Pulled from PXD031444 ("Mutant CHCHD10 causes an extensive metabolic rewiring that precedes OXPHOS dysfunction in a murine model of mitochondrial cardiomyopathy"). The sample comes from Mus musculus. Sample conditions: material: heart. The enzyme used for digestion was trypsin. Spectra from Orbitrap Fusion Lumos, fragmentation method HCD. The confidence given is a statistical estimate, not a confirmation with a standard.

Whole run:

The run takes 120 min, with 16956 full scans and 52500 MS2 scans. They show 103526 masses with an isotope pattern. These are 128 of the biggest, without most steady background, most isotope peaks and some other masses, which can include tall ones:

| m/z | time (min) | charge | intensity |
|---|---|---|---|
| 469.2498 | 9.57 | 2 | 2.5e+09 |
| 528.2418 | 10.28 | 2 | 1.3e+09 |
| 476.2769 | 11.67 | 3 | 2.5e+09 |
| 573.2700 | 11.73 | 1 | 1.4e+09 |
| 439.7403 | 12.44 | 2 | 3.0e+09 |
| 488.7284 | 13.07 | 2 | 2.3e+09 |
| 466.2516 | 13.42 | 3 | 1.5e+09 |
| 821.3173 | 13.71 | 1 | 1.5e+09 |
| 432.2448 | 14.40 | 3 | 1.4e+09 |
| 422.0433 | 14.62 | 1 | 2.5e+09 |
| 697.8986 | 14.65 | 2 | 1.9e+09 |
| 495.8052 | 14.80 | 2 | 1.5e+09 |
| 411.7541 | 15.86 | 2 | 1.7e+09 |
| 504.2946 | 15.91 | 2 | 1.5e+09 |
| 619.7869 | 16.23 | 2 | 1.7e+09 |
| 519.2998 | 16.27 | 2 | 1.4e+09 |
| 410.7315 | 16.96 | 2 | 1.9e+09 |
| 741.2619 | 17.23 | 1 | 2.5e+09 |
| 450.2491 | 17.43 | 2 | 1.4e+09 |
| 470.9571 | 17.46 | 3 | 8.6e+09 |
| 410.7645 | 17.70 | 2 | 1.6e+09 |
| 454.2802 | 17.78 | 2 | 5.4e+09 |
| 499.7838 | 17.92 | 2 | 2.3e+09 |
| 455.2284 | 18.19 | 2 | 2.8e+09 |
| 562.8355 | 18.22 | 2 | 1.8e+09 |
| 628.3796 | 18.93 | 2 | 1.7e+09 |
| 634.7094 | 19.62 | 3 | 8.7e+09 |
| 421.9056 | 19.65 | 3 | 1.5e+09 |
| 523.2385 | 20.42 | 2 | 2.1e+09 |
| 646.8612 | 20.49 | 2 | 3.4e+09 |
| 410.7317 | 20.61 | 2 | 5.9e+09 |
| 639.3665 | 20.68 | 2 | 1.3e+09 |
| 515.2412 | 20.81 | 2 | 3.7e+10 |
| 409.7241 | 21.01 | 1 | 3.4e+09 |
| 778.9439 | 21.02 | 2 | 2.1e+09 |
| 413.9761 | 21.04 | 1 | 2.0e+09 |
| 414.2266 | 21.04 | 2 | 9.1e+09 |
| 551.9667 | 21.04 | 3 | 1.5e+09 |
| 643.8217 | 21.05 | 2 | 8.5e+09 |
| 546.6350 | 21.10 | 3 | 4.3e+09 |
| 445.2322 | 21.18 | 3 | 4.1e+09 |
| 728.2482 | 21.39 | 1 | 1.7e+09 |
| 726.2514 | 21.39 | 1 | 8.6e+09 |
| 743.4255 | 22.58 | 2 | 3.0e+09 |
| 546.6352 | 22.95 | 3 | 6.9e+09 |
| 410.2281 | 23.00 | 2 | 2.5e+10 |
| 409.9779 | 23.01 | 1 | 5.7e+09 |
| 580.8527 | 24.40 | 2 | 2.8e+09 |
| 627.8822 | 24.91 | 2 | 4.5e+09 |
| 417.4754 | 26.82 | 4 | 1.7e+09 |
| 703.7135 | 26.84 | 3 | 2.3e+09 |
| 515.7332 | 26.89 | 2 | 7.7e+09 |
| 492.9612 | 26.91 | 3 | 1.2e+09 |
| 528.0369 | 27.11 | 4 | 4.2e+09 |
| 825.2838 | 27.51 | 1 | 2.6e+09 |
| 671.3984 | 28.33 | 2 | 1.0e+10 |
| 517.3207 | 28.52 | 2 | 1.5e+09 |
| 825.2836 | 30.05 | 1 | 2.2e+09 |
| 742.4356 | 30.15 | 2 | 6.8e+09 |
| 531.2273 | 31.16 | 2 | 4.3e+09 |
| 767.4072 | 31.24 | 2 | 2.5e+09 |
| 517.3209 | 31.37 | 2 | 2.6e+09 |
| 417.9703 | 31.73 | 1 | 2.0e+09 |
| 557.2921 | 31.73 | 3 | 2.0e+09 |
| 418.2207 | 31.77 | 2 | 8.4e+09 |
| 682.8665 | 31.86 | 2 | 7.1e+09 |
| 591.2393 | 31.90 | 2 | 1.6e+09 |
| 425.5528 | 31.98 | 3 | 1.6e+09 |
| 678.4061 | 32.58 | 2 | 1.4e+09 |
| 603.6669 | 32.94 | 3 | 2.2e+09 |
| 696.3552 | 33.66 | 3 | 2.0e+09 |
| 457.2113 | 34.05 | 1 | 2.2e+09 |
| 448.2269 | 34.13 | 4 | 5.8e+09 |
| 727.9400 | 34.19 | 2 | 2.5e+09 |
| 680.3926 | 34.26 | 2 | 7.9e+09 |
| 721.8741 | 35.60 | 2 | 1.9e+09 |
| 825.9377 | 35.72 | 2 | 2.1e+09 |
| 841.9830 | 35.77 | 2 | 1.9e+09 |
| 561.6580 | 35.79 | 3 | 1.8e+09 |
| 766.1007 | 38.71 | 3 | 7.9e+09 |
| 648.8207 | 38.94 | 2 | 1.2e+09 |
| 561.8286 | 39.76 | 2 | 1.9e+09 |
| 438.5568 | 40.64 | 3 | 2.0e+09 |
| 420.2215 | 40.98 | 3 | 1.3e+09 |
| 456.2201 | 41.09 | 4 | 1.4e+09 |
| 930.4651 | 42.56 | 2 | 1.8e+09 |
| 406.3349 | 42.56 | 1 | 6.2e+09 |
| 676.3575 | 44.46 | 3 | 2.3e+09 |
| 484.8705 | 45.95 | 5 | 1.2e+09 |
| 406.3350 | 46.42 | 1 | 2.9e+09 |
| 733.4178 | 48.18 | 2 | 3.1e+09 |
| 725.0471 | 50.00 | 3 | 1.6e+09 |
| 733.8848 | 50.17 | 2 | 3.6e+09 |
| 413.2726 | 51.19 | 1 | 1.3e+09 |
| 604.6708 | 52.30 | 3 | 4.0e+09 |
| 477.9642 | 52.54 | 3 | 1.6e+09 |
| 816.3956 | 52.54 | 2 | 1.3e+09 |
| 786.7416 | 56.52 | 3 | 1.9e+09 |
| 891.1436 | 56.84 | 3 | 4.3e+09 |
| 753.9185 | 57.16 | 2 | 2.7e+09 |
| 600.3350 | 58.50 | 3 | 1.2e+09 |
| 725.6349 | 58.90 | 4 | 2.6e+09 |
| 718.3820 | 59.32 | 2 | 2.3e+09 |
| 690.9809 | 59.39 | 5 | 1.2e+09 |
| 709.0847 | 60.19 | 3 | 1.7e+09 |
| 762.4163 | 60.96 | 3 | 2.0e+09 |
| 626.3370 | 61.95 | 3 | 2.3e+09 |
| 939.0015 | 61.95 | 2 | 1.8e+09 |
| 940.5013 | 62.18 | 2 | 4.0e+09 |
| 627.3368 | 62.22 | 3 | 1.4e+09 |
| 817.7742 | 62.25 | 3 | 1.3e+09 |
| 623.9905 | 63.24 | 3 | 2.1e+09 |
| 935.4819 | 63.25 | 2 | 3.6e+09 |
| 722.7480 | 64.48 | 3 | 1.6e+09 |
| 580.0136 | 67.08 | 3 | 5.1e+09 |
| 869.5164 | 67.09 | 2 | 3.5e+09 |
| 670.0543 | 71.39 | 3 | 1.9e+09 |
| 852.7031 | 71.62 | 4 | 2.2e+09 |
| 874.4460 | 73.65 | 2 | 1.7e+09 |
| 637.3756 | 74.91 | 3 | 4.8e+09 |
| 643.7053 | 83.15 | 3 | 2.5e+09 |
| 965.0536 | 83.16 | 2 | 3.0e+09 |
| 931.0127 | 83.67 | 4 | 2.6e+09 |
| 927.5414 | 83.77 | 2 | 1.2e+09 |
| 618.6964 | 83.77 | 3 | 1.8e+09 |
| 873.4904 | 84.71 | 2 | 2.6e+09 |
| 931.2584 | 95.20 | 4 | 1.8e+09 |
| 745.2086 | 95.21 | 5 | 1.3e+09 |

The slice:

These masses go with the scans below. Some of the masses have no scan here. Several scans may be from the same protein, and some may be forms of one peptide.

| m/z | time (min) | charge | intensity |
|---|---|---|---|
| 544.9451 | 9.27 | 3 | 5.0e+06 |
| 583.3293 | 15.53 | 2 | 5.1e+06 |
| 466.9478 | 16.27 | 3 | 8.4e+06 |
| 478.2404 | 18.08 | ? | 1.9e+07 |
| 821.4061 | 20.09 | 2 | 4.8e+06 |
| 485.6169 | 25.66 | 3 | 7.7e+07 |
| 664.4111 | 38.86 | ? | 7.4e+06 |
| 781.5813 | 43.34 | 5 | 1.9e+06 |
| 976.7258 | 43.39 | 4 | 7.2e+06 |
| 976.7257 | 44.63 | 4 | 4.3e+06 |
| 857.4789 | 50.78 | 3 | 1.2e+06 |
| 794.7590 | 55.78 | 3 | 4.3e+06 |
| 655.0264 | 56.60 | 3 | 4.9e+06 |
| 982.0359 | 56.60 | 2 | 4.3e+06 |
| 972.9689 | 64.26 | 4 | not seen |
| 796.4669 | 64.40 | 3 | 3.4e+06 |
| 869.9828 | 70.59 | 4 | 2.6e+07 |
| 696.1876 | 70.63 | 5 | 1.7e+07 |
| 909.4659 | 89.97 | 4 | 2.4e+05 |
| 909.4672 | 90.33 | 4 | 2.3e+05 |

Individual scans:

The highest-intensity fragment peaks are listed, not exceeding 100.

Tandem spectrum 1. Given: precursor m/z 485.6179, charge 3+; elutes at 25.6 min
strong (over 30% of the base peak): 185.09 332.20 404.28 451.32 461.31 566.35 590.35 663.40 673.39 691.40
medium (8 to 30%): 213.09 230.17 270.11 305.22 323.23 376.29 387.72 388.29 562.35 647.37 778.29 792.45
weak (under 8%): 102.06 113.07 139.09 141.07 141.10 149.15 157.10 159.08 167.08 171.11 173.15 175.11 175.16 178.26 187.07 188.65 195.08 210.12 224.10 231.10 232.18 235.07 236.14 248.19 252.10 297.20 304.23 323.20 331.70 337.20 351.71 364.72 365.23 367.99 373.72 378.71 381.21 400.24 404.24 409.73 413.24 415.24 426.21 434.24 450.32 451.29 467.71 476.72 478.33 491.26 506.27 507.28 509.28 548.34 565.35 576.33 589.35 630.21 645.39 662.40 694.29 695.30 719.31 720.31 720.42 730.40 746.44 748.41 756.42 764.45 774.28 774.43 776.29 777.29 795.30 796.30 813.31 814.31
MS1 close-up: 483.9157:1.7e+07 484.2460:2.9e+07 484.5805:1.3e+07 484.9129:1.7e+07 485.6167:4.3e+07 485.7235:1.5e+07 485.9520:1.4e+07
Possible peptides:
#1 [+304.2071]-VGETTPDK[+304.2071] (prob. 99%)
Peaks accounted for: 102.06 imm E, 159.08 GE-CO internal, 185.09 PD-CO internal, 187.07 GE internal, 213.09 PD internal, 231.10 ET internal, 305.22 intact tag, 323.20 y3-H2O++, 332.20 y3++, 373.72 y4-H2O++, 376.29 a1, 404.28 b1, 451.32 y1, 461.31 b2, 548.34 y2-H2O, 562.35 a3, 566.35 y2, 590.35 b3, 645.39 y3-H2O, 663.40 y3, 673.39 b4-H2O, 691.40 b4, 746.44 y4-H2O, 764.45 y4, 774.43 b5-H2O, 792.45 b5

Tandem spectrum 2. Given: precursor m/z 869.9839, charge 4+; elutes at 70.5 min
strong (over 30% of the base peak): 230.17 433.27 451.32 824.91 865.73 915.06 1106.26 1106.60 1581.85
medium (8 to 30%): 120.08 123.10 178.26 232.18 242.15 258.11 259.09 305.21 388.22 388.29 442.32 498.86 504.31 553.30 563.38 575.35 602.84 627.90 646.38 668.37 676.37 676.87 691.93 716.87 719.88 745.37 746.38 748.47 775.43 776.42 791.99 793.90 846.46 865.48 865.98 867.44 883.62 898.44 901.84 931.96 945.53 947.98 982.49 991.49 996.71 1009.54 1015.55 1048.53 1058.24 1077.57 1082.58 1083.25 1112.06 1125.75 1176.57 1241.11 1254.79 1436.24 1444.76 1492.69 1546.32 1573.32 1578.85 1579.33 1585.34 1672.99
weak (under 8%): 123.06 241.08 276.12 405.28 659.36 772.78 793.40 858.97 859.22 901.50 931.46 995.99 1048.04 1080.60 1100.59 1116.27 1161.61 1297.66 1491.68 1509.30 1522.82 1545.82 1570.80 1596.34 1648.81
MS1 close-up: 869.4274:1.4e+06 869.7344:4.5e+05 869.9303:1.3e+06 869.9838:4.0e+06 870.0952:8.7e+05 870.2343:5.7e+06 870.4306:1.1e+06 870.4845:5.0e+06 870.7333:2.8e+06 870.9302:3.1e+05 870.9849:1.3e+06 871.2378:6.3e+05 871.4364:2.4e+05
Possible peptides:
#1 [+304.2071]-QAAAEAVSERDTDFVSLQEELK[+304.2071]K[+304.2071] (prob. 99%)
Peaks accounted for: 120.08 imm F, 241.08 EE-H2O internal, 242.15 LQ internal, 258.11 QE internal, 259.09 EE internal, 305.21 intact tag, 405.28 a1, 433.27 b1, 442.32 y2++, 451.32 y1, 498.86 y3++, 504.31 b2, 563.38 y4++, 575.35 b3, 627.90 y5++, 646.38 b4, 659.36 b10++, 691.93 y6++, 716.87 b11++, 748.47 y7++, 772.78 y14+++, 775.43 b5, 791.99 y8++, 824.91 b13++, 846.46 b6, 865.48 p-H2O++++, 865.73 p-NH3++++, 865.98 p-NH3++++ M+1, 883.62 y2, 898.44 b14++, 901.50 y18+++, 901.84 y18+++ M+1, 915.06 y10++, 945.53 b7, 947.98 b15++, 982.49 b16-H2O++, 991.49 b16++, 996.71 y3, 1009.54 b22+++, 1015.55 y22+++, 1048.04 b17++, 1048.53 b17++ M+1, 1080.60 y13++, 1112.06 b18++, 1125.75 y4, 1161.61 b9, 1241.11 b20++, 1254.79 y5, 1297.66 b21++, 1522.82 y22++, 1648.81 b13

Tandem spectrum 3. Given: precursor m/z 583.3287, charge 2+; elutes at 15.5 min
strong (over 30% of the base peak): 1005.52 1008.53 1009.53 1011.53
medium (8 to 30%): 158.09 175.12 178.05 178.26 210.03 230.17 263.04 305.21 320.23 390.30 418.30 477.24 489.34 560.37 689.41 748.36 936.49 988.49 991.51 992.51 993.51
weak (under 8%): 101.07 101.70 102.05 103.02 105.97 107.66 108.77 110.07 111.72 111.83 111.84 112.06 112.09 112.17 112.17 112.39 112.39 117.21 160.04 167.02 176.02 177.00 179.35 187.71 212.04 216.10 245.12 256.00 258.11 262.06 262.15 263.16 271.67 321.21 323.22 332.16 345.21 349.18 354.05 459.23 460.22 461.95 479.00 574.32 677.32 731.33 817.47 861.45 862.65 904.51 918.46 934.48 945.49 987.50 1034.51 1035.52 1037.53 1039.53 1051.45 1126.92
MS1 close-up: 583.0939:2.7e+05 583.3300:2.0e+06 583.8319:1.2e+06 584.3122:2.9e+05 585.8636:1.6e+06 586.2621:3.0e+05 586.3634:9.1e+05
Possible peptides:
#1 [+304.2071]-IAAEQSSR (prob. 99%)
Peaks accounted for: 101.07 imm Q, 102.05 imm E, 112.09 imm R-NH3, 158.09 y1-NH3, 175.12 y1, 245.12 y2-NH3, 262.15 y2, 305.21 intact tag, 332.16 y3-NH3, 349.18 y3, 390.30 a1, 418.30 b1, 459.23 y4-H2O, 460.22 y4-NH3, 477.24 y4, 489.34 b2, 560.37 b3, 574.32 p-H2O++, 677.32 y6, 689.41 b4, 731.33 y7-NH3, 748.36 y7, 817.47 b5, 904.51 b6

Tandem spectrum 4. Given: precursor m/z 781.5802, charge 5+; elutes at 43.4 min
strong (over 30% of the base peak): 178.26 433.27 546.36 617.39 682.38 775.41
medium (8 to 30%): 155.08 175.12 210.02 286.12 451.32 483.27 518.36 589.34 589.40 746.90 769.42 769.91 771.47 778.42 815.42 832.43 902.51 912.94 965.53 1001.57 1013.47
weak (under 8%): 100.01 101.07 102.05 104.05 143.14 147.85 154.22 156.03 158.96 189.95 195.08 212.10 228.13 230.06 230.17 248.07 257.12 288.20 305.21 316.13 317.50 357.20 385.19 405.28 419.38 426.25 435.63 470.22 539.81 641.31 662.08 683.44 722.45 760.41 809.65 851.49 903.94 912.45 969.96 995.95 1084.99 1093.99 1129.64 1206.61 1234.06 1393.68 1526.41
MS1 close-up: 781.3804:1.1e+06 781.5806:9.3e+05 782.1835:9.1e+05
Possible peptides:
#1 [+304.2071]-QLAPGMVQQM[+15.9949]QSVC[+57.0215]SDC[+57.0215]NGEGEVINEK[+304.2071]DR (prob. 99%)
Peaks accounted for: 101.07 imm Q, 102.05 imm E, 104.05 imm M, 155.08 PG internal, 175.12 y1, 228.13 VQ internal, 230.06 C[+57.0215]S-H2O internal, 248.07 C[+57.0215]S internal, 257.12 QQ internal, 286.12 PGM internal, 305.21 intact tag, 385.19 PGMV internal, 405.28 a1, 426.25 y4++, 433.27 b1, 483.27 y5++, 518.36 a2, 539.81 y6++, 546.36 b2, 589.34 y7++, 589.40 a3, 617.39 b3, 641.31 PGMVQQ internal, 682.38 y9++, 722.45 y3, 746.90 y10++, 771.47 b5, 775.41 y11++, 832.43 y12++, 851.49 y4, 902.51 b6, 903.94 y13-NH3++, 912.45 y13++, 912.94 y13++ M+1, 965.53 y5, 969.96 y14++, 1001.57 b7, 1013.47 y15++, 1084.99 y16-NH3++, 1129.64 b8

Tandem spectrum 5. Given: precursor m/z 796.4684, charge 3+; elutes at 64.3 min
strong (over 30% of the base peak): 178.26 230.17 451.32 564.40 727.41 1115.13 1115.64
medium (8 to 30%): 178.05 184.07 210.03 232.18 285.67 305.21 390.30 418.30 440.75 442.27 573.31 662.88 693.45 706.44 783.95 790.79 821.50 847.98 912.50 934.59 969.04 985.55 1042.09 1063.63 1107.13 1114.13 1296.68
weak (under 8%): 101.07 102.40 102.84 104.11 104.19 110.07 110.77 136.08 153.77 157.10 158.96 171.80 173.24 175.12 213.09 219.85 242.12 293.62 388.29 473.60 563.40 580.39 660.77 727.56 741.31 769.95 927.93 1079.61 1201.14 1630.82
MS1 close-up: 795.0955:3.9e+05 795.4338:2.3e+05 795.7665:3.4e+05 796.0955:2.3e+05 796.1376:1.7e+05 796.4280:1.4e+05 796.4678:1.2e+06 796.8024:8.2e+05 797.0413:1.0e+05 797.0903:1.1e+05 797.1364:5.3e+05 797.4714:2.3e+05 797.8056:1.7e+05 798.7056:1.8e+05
Possible peptides:
#1 [+304.2071]-LSEK[+304.2071]EEEIQELK[+304.2071] (prob. 99%)
Peaks accounted for: 101.07 imm Q, 305.21 intact tag, 390.30 a1, 418.30 b1, 451.32 y1, 564.40 y2, 662.88 b6++, 693.45 y3, 727.41 b7++, 783.95 b8++, 790.79 p-NH3+++, 821.50 y4, 847.98 b9++, 912.50 b10++, 934.59 y5, 969.04 b11++, 985.55 y11++, 1063.63 y6

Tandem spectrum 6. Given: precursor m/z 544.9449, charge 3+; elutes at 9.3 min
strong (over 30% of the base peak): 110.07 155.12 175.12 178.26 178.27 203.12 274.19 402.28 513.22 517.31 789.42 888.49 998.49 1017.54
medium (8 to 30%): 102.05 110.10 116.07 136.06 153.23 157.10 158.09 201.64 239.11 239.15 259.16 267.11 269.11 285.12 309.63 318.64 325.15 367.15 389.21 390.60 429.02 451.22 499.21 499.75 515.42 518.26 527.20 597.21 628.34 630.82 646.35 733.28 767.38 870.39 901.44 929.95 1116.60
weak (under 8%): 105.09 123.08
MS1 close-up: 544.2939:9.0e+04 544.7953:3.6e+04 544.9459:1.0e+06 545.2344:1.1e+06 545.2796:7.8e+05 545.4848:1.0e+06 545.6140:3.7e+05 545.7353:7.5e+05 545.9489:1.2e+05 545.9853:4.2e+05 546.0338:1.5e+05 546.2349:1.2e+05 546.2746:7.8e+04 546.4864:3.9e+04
Possible peptides: none found

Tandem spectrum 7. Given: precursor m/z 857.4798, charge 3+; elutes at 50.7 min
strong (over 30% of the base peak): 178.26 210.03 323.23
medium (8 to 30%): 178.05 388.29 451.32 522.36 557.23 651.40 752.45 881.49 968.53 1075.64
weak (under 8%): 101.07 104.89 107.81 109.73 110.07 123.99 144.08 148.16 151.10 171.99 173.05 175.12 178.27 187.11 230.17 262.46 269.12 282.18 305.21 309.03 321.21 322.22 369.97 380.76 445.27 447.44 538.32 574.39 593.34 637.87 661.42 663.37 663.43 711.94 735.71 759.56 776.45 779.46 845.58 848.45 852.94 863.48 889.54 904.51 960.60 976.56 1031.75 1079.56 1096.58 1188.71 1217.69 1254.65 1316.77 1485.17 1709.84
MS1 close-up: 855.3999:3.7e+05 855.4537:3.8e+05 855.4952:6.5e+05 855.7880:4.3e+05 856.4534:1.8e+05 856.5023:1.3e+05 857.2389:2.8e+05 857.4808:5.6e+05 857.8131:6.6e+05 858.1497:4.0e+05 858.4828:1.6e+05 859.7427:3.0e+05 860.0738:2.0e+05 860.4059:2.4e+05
Possible peptides:
#1 VSLLK[+304.2071]DDLQGTQSETEAK[+304.2071] (prob. 99%)
Peaks accounted for: 101.07 imm Q, 187.11 b2, 282.18 b3-H2O, 305.21 intact tag, 451.32 y1, 522.36 y2, 538.32 b7++, 651.40 y3, 661.42 LK[+304.2071]D internal, 663.37 K[+304.2071]DD internal, 752.45 y4, 776.45 LK[+304.2071]DD internal, 845.58 b5, 863.48 y5-H2O, 881.49 y5, 960.60 b6, 968.53 y6, 1075.64 b7, 1096.58 y7, 1188.71 b8, 1254.65 y9, 1316.77 b9

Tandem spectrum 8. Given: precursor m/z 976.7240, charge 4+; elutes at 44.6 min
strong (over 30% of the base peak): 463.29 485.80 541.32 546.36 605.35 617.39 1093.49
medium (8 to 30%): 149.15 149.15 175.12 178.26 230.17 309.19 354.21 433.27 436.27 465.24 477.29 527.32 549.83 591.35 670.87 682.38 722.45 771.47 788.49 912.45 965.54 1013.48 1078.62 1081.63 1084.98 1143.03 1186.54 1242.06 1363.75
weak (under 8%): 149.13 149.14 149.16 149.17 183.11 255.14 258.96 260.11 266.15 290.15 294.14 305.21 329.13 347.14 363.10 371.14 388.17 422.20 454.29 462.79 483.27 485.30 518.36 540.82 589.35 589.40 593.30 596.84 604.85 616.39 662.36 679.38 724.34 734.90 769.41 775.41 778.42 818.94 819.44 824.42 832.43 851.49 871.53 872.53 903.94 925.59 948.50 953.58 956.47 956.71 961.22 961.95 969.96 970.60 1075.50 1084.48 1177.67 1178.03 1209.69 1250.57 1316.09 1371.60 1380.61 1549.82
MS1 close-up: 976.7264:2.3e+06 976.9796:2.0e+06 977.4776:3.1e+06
The same neutral mass as scan 4, at another charge. A modification may sit on another residue here, which would move the fragments between the two sites. The peaks in common include scan 4's y5++, y7++, y9++, y11++, y12++, y13++, y14++ and y15++.
Possible peptides:
#1 [+304.2071]-QLAPGM[+15.9949]VQQMQSVC[+57.0215]SDC[+57.0215]NGEGEVINEK[+304.2071]DR (prob. 90%)
#2 [+304.2071]-QLAPGMVQQM[+15.9949]QSVC[+57.0215]SDC[+57.0215]NGEGEVINEK[+304.2071]DR (prob. 5%)
The peaks do not settle the modification site.
Peaks accounted for, assuming the first: 175.12 y1, 260.11 QM internal, 290.15 y2, 305.21 intact tag, 329.13 MQS-H2O internal, 347.14 MQS internal, 363.10 C[+57.0215]SD internal, 388.17 QQM internal, 433.27 b1, 483.27 y5++, 518.36 a2, 546.36 b2, 589.35 y7++, 589.40 a3, 617.39 b3, 682.38 y9++, 722.45 y3, 771.47 b5, 775.41 y11++, 832.43 y12++, 851.49 y4, 903.94 y13-NH3++, 912.45 y13++, 948.50 y5-NH3, 953.58 b7-CH4SO, 965.54 y5, 969.96 y14++, 1013.48 y15++, 1078.62 y6, 1081.63 b8-CH4SO, 1084.48 y16-H2O++, 1084.98 y16-NH3++, 1093.49 y16++, 1143.03 y17++, 1178.03 y18-NH3++, 1186.54 y18++, 1209.69 b9-CH4SO, 1242.06 y19-NH3++, 1250.57 y19++, 1316.09 y20++, 1363.75 y9, 1371.60 y21-NH3++, 1549.82 y11

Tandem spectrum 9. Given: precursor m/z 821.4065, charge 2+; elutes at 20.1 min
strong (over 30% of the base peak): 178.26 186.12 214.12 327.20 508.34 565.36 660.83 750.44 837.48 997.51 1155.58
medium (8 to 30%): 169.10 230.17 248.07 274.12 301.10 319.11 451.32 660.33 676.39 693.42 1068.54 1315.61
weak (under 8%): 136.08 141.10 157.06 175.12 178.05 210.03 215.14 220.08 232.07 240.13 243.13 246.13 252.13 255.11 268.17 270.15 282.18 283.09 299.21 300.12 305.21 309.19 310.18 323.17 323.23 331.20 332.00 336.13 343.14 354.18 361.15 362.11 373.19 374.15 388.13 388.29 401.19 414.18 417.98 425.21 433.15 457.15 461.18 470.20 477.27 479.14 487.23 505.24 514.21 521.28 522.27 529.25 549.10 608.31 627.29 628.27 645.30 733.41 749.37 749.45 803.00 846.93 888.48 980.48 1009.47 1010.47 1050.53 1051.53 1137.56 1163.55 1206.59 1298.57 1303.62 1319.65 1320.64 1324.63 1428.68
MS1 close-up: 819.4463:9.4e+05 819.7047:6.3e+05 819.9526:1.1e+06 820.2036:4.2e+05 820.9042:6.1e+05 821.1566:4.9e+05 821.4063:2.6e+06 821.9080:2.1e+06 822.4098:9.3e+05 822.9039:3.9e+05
Possible peptides:
#1 NVLC[+57.0215]SAC[+57.0215]SGQGGK[+304.2071] (prob. 99%)
Peaks accounted for: 186.12 a2, 214.12 b2, 220.08 C[+57.0215]S-CO internal, 232.07 AC[+57.0215] internal, 246.13 LC[+57.0215]-CO internal, 248.07 C[+57.0215]S internal, 274.12 LC[+57.0215] internal, 299.21 a3, 301.10 C[+57.0215]SA-H2O internal, 305.21 intact tag, 309.19 b3-H2O, 310.18 b3-NH3, 319.11 C[+57.0215]SA internal, 327.20 b3, 343.14 LC[+57.0215]S-H2O internal, 361.15 LC[+57.0215]S internal, 373.19 VLC[+57.0215] internal, 433.15 C[+57.0215]SGQ internal, 451.32 y1, 470.20 b4-NH3, 479.14 C[+57.0215]SAC[+57.0215] internal, 487.23 b4, 508.34 y2, 565.36 y3, 627.29 b6-H2O, 628.27 b6-NH3, 645.30 b6, 676.39 y4-NH3, 693.42 y4, 733.41 y5-NH3, 750.44 y5, 837.48 y6, 980.48 y7-NH3, 997.51 y7, 1050.53 y8-H2O, 1051.53 y8-H2O M+1, 1068.54 y8, 1137.56 y9-H2O, 1155.58 y9, 1298.57 y10-NH3, 1315.61 y10, 1428.68 y11

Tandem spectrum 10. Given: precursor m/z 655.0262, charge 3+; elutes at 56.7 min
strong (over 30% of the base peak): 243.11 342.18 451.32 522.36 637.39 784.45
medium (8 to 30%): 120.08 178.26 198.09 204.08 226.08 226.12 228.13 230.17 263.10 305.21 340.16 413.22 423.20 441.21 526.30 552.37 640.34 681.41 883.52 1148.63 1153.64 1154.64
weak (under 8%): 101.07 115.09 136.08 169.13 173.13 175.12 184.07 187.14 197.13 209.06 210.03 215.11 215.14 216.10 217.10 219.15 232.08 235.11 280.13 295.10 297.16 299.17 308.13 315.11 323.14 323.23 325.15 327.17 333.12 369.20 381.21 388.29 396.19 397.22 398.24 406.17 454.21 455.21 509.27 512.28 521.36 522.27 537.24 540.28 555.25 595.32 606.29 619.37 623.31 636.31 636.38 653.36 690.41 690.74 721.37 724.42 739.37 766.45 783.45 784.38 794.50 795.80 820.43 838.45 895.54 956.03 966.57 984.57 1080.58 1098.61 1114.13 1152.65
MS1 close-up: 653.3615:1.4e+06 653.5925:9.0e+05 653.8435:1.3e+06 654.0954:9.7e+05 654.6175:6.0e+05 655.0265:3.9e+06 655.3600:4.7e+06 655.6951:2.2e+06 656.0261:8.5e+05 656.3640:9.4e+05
Possible peptides:
#1 NQVALNPQNTVFDAK[+304.2071] (prob. 99%)
Peaks accounted for: 101.07 imm Q, 120.08 imm F, 198.09 NT-H2O internal, 215.11 a2, 216.10 NT internal, 226.08 b2-NH3, 226.12 PQ internal, 228.13 QV internal, 235.11 FD-CO internal, 243.11 b2, 263.10 FD internal, 299.17 QVA internal, 305.21 intact tag, 325.15 b3-NH3, 340.16 NPQ internal, 342.18 b3, 396.19 b4-NH3, 398.24 VALN internal, 413.22 b4, 441.21 PQNT internal, 451.32 y1, 454.21 NPQN internal, 509.27 b5-NH3, 522.36 y2, 526.30 b5, 540.28 PQNTV internal, 619.37 y3-H2O, 623.31 b6-NH3, 637.39 y3, 640.34 b6, 653.36 y9-H2O++, 766.45 y4-H2O, 784.45 y4, 883.52 y5, 984.57 y6, 1098.61 y7

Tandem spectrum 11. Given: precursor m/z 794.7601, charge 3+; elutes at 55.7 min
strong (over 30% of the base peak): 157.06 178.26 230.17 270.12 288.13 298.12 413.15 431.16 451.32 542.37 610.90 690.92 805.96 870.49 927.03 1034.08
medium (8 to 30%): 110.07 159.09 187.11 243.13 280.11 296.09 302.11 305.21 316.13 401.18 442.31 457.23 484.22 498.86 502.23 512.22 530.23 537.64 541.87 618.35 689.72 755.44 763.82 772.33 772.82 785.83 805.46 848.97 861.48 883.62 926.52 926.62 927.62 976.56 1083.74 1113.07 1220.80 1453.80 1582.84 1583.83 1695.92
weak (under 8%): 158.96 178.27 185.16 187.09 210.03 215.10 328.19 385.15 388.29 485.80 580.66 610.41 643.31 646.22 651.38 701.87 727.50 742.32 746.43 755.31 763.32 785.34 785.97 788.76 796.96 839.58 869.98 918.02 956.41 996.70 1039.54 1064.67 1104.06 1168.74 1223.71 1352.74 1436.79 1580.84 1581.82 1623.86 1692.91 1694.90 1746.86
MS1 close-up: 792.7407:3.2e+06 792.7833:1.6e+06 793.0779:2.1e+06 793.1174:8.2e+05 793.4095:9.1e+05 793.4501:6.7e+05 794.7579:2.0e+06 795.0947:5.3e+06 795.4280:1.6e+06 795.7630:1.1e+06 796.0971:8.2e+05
Possible peptides:
#1 EWDVLETEC[+57.0215]HSLK[+304.2071]K[+304.2071] (prob. 99%)
Peaks accounted for: 110.07 imm H, 159.09 imm W, 187.11 DV-CO internal, 215.10 DV internal, 243.13 LE internal, 288.13 a2, 298.12 b2-H2O, 302.11 WD internal, 305.21 intact tag, 316.13 b2, 328.19 DVL internal, 401.18 WDV internal, 413.15 b3-H2O, 431.16 b3, 442.31 y2++, 451.32 y1, 457.23 DVLE internal, 498.86 y3++, 502.23 a4, 512.22 b4-H2O, 530.23 b4, 542.37 y4++, 610.90 y5++, 643.31 b5, 651.38 y11+++, 689.72 y12+++, 690.92 y6++, 746.43 y7-H2O++, 755.44 y7++, 788.76 p-H2O+++, 796.96 y8-H2O++, 805.96 y8++, 861.48 y9-H2O++, 870.49 y9++, 883.62 y2, 918.02 y10-H2O++, 927.03 y10++, 976.56 y11++, 996.70 y3, 1034.08 y12++, 1083.74 y4, 1220.80 y5

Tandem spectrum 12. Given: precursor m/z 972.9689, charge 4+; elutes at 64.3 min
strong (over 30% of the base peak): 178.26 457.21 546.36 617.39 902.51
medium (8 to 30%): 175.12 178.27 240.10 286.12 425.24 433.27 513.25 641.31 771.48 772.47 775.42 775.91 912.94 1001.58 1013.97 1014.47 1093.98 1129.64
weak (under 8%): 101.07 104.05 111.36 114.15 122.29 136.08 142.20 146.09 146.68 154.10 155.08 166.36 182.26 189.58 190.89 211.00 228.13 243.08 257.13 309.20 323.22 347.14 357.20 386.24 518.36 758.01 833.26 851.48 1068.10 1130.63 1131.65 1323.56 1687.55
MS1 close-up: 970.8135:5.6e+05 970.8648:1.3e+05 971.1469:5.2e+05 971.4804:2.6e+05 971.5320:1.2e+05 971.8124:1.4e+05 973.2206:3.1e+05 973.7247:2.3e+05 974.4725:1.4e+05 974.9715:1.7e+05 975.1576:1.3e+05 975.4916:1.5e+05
Against scan 4, the neutral mass is about 15.02 Da lighter. Shared peaks include scan 4's b3, b5, b6, b7, b8, y1, y4 and y11++.
Possible peptides:
#1 [+304.2071]-QLAPGMVQQMQSVC[+57.0215]SDC[+57.0215]N[+0.9840]GEGEVINEK[+304.2071]DR (prob. 75%)
#2 [+304.2071]-QLAPGMVQQMQSVC[+57.0215]SDC[+57.0215]NGEGEVIN[+0.9840]EK[+304.2071]DR (prob. 15%)
The peaks do not settle the modification site.
Peaks accounted for, assuming the first: 101.07 imm Q, 104.05 imm M, 155.08 PG internal, 175.12 y1, 228.13 VQ internal, 257.13 QQ internal, 286.12 PGM internal, 347.14 MQS internal, 433.27 b1, 513.25 PGMVQ internal, 518.36 a2, 546.36 b2, 617.39 b3, 641.31 PGMVQQ internal, 771.48 b5, 775.42 y11++, 775.91 y11++ M+1, 851.48 y4, 902.51 b6, 912.94 y13++, 1001.58 b7, 1013.97 y15++, 1014.47 y15++ M+1, 1093.98 y16++, 1129.64 b8

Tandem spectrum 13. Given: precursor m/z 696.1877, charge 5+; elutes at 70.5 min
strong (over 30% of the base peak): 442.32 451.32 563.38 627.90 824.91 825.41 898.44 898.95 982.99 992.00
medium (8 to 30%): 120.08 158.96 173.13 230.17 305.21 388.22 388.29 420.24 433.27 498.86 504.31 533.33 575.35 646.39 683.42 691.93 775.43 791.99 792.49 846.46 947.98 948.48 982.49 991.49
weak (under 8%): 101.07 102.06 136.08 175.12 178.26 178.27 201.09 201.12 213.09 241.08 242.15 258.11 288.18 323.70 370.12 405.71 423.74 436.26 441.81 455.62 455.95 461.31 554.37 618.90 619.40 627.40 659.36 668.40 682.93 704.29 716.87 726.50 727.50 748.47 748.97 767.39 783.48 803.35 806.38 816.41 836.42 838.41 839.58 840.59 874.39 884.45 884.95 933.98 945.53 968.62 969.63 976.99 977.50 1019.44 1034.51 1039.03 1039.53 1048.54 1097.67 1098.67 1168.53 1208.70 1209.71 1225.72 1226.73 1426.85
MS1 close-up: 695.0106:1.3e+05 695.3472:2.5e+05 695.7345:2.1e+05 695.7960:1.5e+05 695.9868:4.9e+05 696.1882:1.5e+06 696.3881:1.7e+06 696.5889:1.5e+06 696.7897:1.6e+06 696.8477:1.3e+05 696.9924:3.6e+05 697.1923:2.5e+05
Same neutral mass as scan 2, at another charge and at about the same time. Shared peaks include scan 2's y1, y2++, y3++, y4++, y5++, y6++, y7++ and y8++.
Possible peptides:
#1 [+304.2071]-QAAAEAVSERDTDFVSLQEELK[+304.2071]K[+304.2071] (prob. 99%)
Peaks accounted for: 101.07 imm Q, 102.06 imm E, 120.08 imm F, 173.13 SL-CO internal, 201.09 AE internal, 201.12 SL internal, 242.15 LQ internal, 258.11 QE internal, 305.21 intact tag, 433.27 b1, 442.32 y2++, 451.32 y1, 498.86 y3++, 504.31 b2, 554.37 y4-H2O++, 563.38 y4++, 575.35 b3, 618.90 y5-H2O++, 619.40 y5-H2O++ M+1, 627.90 y5++, 646.39 b4, 659.36 b10++, 682.93 y6-H2O++, 683.42 y6-NH3++, 691.93 y6++, 716.87 b11++, 748.47 y7++, 748.97 y7++ M+1, 767.39 b12++, 775.43 b5, 783.48 y8-NH3++, 791.99 y8++, 792.49 y8++ M+1, 824.91 b13++, 825.41 b13++ M+1, 846.46 b6, 898.44 b14++, 898.95 b14++ M+1, 945.53 b7, 947.98 b15++, 948.48 b15++ M+1, 982.49 b16-H2O++, 982.99 b16-NH3++, 991.49 b16++, 992.00 b16++ M+1, 1039.03 b17-H2O++, 1039.53 b17-H2O++ M+1

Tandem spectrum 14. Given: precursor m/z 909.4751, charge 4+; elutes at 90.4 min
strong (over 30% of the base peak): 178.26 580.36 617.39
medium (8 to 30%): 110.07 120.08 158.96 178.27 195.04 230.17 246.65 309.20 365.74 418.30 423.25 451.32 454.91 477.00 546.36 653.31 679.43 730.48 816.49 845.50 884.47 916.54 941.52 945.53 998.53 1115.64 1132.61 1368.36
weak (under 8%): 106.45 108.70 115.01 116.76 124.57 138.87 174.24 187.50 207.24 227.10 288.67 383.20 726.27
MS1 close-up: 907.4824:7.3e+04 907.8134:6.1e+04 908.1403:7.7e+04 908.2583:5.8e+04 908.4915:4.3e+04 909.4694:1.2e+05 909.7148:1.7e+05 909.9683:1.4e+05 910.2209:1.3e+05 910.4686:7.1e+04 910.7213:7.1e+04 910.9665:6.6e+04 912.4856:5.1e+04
Possible peptides:
#1 [+304.2071]-IQAIDATDSC[+57.0215]IM[+15.9949]DIGLDHMVGLEHVEK[+304.2071] (prob. 85%)
#2 [+304.2071]-IQAIDATDSC[+57.0215]IMDIGLDHM[+15.9949]VGLEHVEK[+304.2071] (prob. 5%)
The peaks do not settle the modification site.
Peaks accounted for, assuming the first: 110.07 imm H, 418.30 b1, 451.32 y1, 546.36 b2, 580.36 y2, 617.39 b3, 679.43 y3, 730.48 b4, 816.49 y4, 845.50 b5, 884.47 y13++, 916.54 b6, 945.53 y5, 998.53 y15++, 1115.64 y7, 1132.61 b8

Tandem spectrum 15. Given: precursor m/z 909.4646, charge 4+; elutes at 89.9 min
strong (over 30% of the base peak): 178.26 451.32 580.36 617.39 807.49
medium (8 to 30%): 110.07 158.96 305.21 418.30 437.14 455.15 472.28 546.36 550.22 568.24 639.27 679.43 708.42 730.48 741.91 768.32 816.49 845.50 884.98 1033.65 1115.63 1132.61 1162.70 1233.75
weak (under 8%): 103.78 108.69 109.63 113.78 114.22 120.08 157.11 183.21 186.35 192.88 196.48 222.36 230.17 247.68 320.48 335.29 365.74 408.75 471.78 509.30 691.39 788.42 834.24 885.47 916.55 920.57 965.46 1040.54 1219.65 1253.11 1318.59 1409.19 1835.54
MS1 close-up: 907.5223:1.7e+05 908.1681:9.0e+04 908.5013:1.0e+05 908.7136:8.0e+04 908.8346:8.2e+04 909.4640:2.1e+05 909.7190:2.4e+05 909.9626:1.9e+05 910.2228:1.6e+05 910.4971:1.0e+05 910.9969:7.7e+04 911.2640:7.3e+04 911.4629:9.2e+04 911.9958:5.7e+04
Same precursor as scan 14 and at about the same time. The peaks in common include scan 14's b5, b6, b8, y1, y2, y3, y4 and y7.
Possible peptides:
#1 [+304.2071]-IQAIDATDSC[+57.0215]IM[+15.9949]DIGLDHMVGLEHVEK[+304.2071] (prob. 80%)
#2 [+304.2071]-IQAIDATDSC[+57.0215]IMDIGLDHM[+15.9949]VGLEHVEK[+304.2071] (prob. 20%)
The peaks do not settle the modification site.
Peaks accounted for, assuming the first: 110.07 imm H, 305.21 intact tag, 408.75 y4++, 418.30 b1, 451.32 y1, 546.36 b2, 580.36 y2, 617.39 b3, 679.43 y3, 730.48 b4, 741.91 y10++, 816.49 y4, 845.50 b5, 916.55 b6, 1115.63 y7, 1132.61 b8, 1219.65 b9

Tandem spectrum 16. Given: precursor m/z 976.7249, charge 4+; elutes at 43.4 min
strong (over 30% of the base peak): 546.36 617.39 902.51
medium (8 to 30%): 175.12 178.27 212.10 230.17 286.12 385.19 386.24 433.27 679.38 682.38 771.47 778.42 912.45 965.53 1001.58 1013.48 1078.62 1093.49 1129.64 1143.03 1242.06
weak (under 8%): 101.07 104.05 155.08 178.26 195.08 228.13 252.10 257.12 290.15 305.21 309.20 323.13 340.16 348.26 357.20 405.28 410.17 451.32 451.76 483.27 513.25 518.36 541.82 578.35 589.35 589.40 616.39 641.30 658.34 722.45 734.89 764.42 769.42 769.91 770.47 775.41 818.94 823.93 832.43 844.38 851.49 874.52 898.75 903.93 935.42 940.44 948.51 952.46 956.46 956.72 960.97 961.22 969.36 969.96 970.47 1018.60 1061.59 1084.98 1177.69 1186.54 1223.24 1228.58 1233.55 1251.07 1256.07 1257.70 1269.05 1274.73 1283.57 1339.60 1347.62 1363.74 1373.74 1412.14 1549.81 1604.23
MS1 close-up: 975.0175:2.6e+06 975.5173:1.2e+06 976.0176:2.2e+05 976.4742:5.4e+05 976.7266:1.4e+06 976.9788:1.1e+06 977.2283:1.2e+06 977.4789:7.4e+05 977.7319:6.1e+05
The same precursor as scan 8. A modification may sit on another residue here, which would move the fragments between the two sites. Shared peaks include that scan's y11++, y12++, y13++, y14++, y15++, y16++, y17++ and y18++.
Possible peptides:
#1 [+304.2071]-QLAPGMVQQM[+15.9949]QSVC[+57.0215]SDC[+57.0215]NGEGEVINEK[+304.2071]DR (prob. 99%)
Peaks accounted for: 101.07 imm Q, 104.05 imm M, 155.08 PG internal, 175.12 y1, 228.13 VQ internal, 257.12 QQ internal, 286.12 PGM internal, 290.15 y2, 305.21 intact tag, 385.19 PGMV internal, 405.28 a1, 433.27 b1, 483.27 y5++, 513.25 PGMVQ internal, 518.36 a2, 546.36 b2, 589.35 y7++, 589.40 a3, 617.39 b3, 641.30 PGMVQQ internal, 682.38 y9++, 722.45 y3, 771.47 b5, 775.41 y11++, 823.93 y12-NH3++, 832.43 y12++, 851.49 y4, 874.52 a6, 902.51 b6, 903.93 y13-NH3++, 912.45 y13++, 948.51 y5-NH3, 965.53 y5, 969.96 y14++, 970.47 y14++ M+1, 1001.58 b7, 1013.48 y15++, 1061.59 y6-NH3, 1078.62 y6, 1084.98 y16-NH3++, 1093.49 y16++, 1129.64 b8, 1143.03 y17++, 1177.69 y7, 1186.54 y18++, 1242.06 y19-NH3++, 1257.70 b9, 1363.74 y9, 1549.81 y11

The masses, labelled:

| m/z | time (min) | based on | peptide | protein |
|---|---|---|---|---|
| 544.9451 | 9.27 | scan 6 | unlabelled | - |
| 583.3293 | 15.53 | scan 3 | [+304.2071]-IAAEQSSR | Rpn2 |
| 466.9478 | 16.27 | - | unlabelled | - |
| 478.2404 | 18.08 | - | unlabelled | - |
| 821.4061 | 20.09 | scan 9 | NVLC[+57.0215]SAC[+57.0215]SGQGGK[+304.2071] | Dnaja2 |
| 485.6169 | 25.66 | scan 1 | [+304.2071]-VGETTPDK[+304.2071] | Ndufv2 |
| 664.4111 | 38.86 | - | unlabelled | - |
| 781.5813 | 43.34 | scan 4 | [+304.2071]-QLAPGMVQQM[+15.9949]QSVC[+57.0215]SDC[+57.0215]NGEGEVINEK[+304.2071]DR | Dnaja2 |
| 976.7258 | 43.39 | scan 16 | [+304.2071]-QLAPGMVQQM[+15.9949]QSVC[+57.0215]SDC[+57.0215]NGEGEVINEK[+304.2071]DR | Dnaja2 |
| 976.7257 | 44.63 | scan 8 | [+304.2071]-QLAPGM[+15.9949]VQQMQSVC[+57.0215]SDC[+57.0215]NGEGEVINEK[+304.2071]DR (site uncertain) | Dnaja2 |
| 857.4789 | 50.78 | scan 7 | VSLLK[+304.2071]DDLQGTQSETEAK[+304.2071] | Slmap |
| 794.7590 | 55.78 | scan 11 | EWDVLETEC[+57.0215]HSLK[+304.2071]K[+304.2071] | Slmap |
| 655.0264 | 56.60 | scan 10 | NQVALNPQNTVFDAK[+304.2071] | Hspa1a (or a close relative) |
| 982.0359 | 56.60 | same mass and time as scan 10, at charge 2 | NQVALNPQNTVFDAK[+304.2071] | Hspa1a (or a close relative) |
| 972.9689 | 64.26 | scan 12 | [+304.2071]-QLAPGMVQQMQSVC[+57.0215]SDC[+57.0215]N[+0.9840]GEGEVINEK[+304.2071]DR (site uncertain) | Dnaja2 |
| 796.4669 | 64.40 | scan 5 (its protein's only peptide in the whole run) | [+304.2071]-LSEK[+304.2071]EEEIQELK[+304.2071] | Prkg1 (rests on one peptide) |
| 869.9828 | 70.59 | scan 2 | [+304.2071]-QAAAEAVSERDTDFVSLQEELK[+304.2071]K[+304.2071] | Slmap |
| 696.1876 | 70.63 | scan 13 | [+304.2071]-QAAAEAVSERDTDFVSLQEELK[+304.2071]K[+304.2071] | Slmap |
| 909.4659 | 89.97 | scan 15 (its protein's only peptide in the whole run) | [+304.2071]-IQAIDATDSC[+57.0215]IM[+15.9949]DIGLDHMVGLEHVEK[+304.2071] (site uncertain) | Dmac2l (rests on one peptide) |
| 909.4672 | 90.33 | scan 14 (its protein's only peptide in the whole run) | [+304.2071]-IQAIDATDSC[+57.0215]IM[+15.9949]DIGLDHMVGLEHVEK[+304.2071] (site uncertain) | Dmac2l (rests on one peptide) |

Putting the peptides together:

- Scans 2, 7, 11 and 13: 3 peptides of Sarcolemmal membrane-associated protein (Slmap, Q3URD3). These scans cover residues 496-513, 606-628 and 682-695 of its 845 residues.
- Scans 4, 8, 9, 12 and 16: 2 peptides of DnaJ homolog subfamily A member 2 (Dnaja2, Q9QYJ0). These scans cover residues 140-152 and 173-201 of its 412 residues.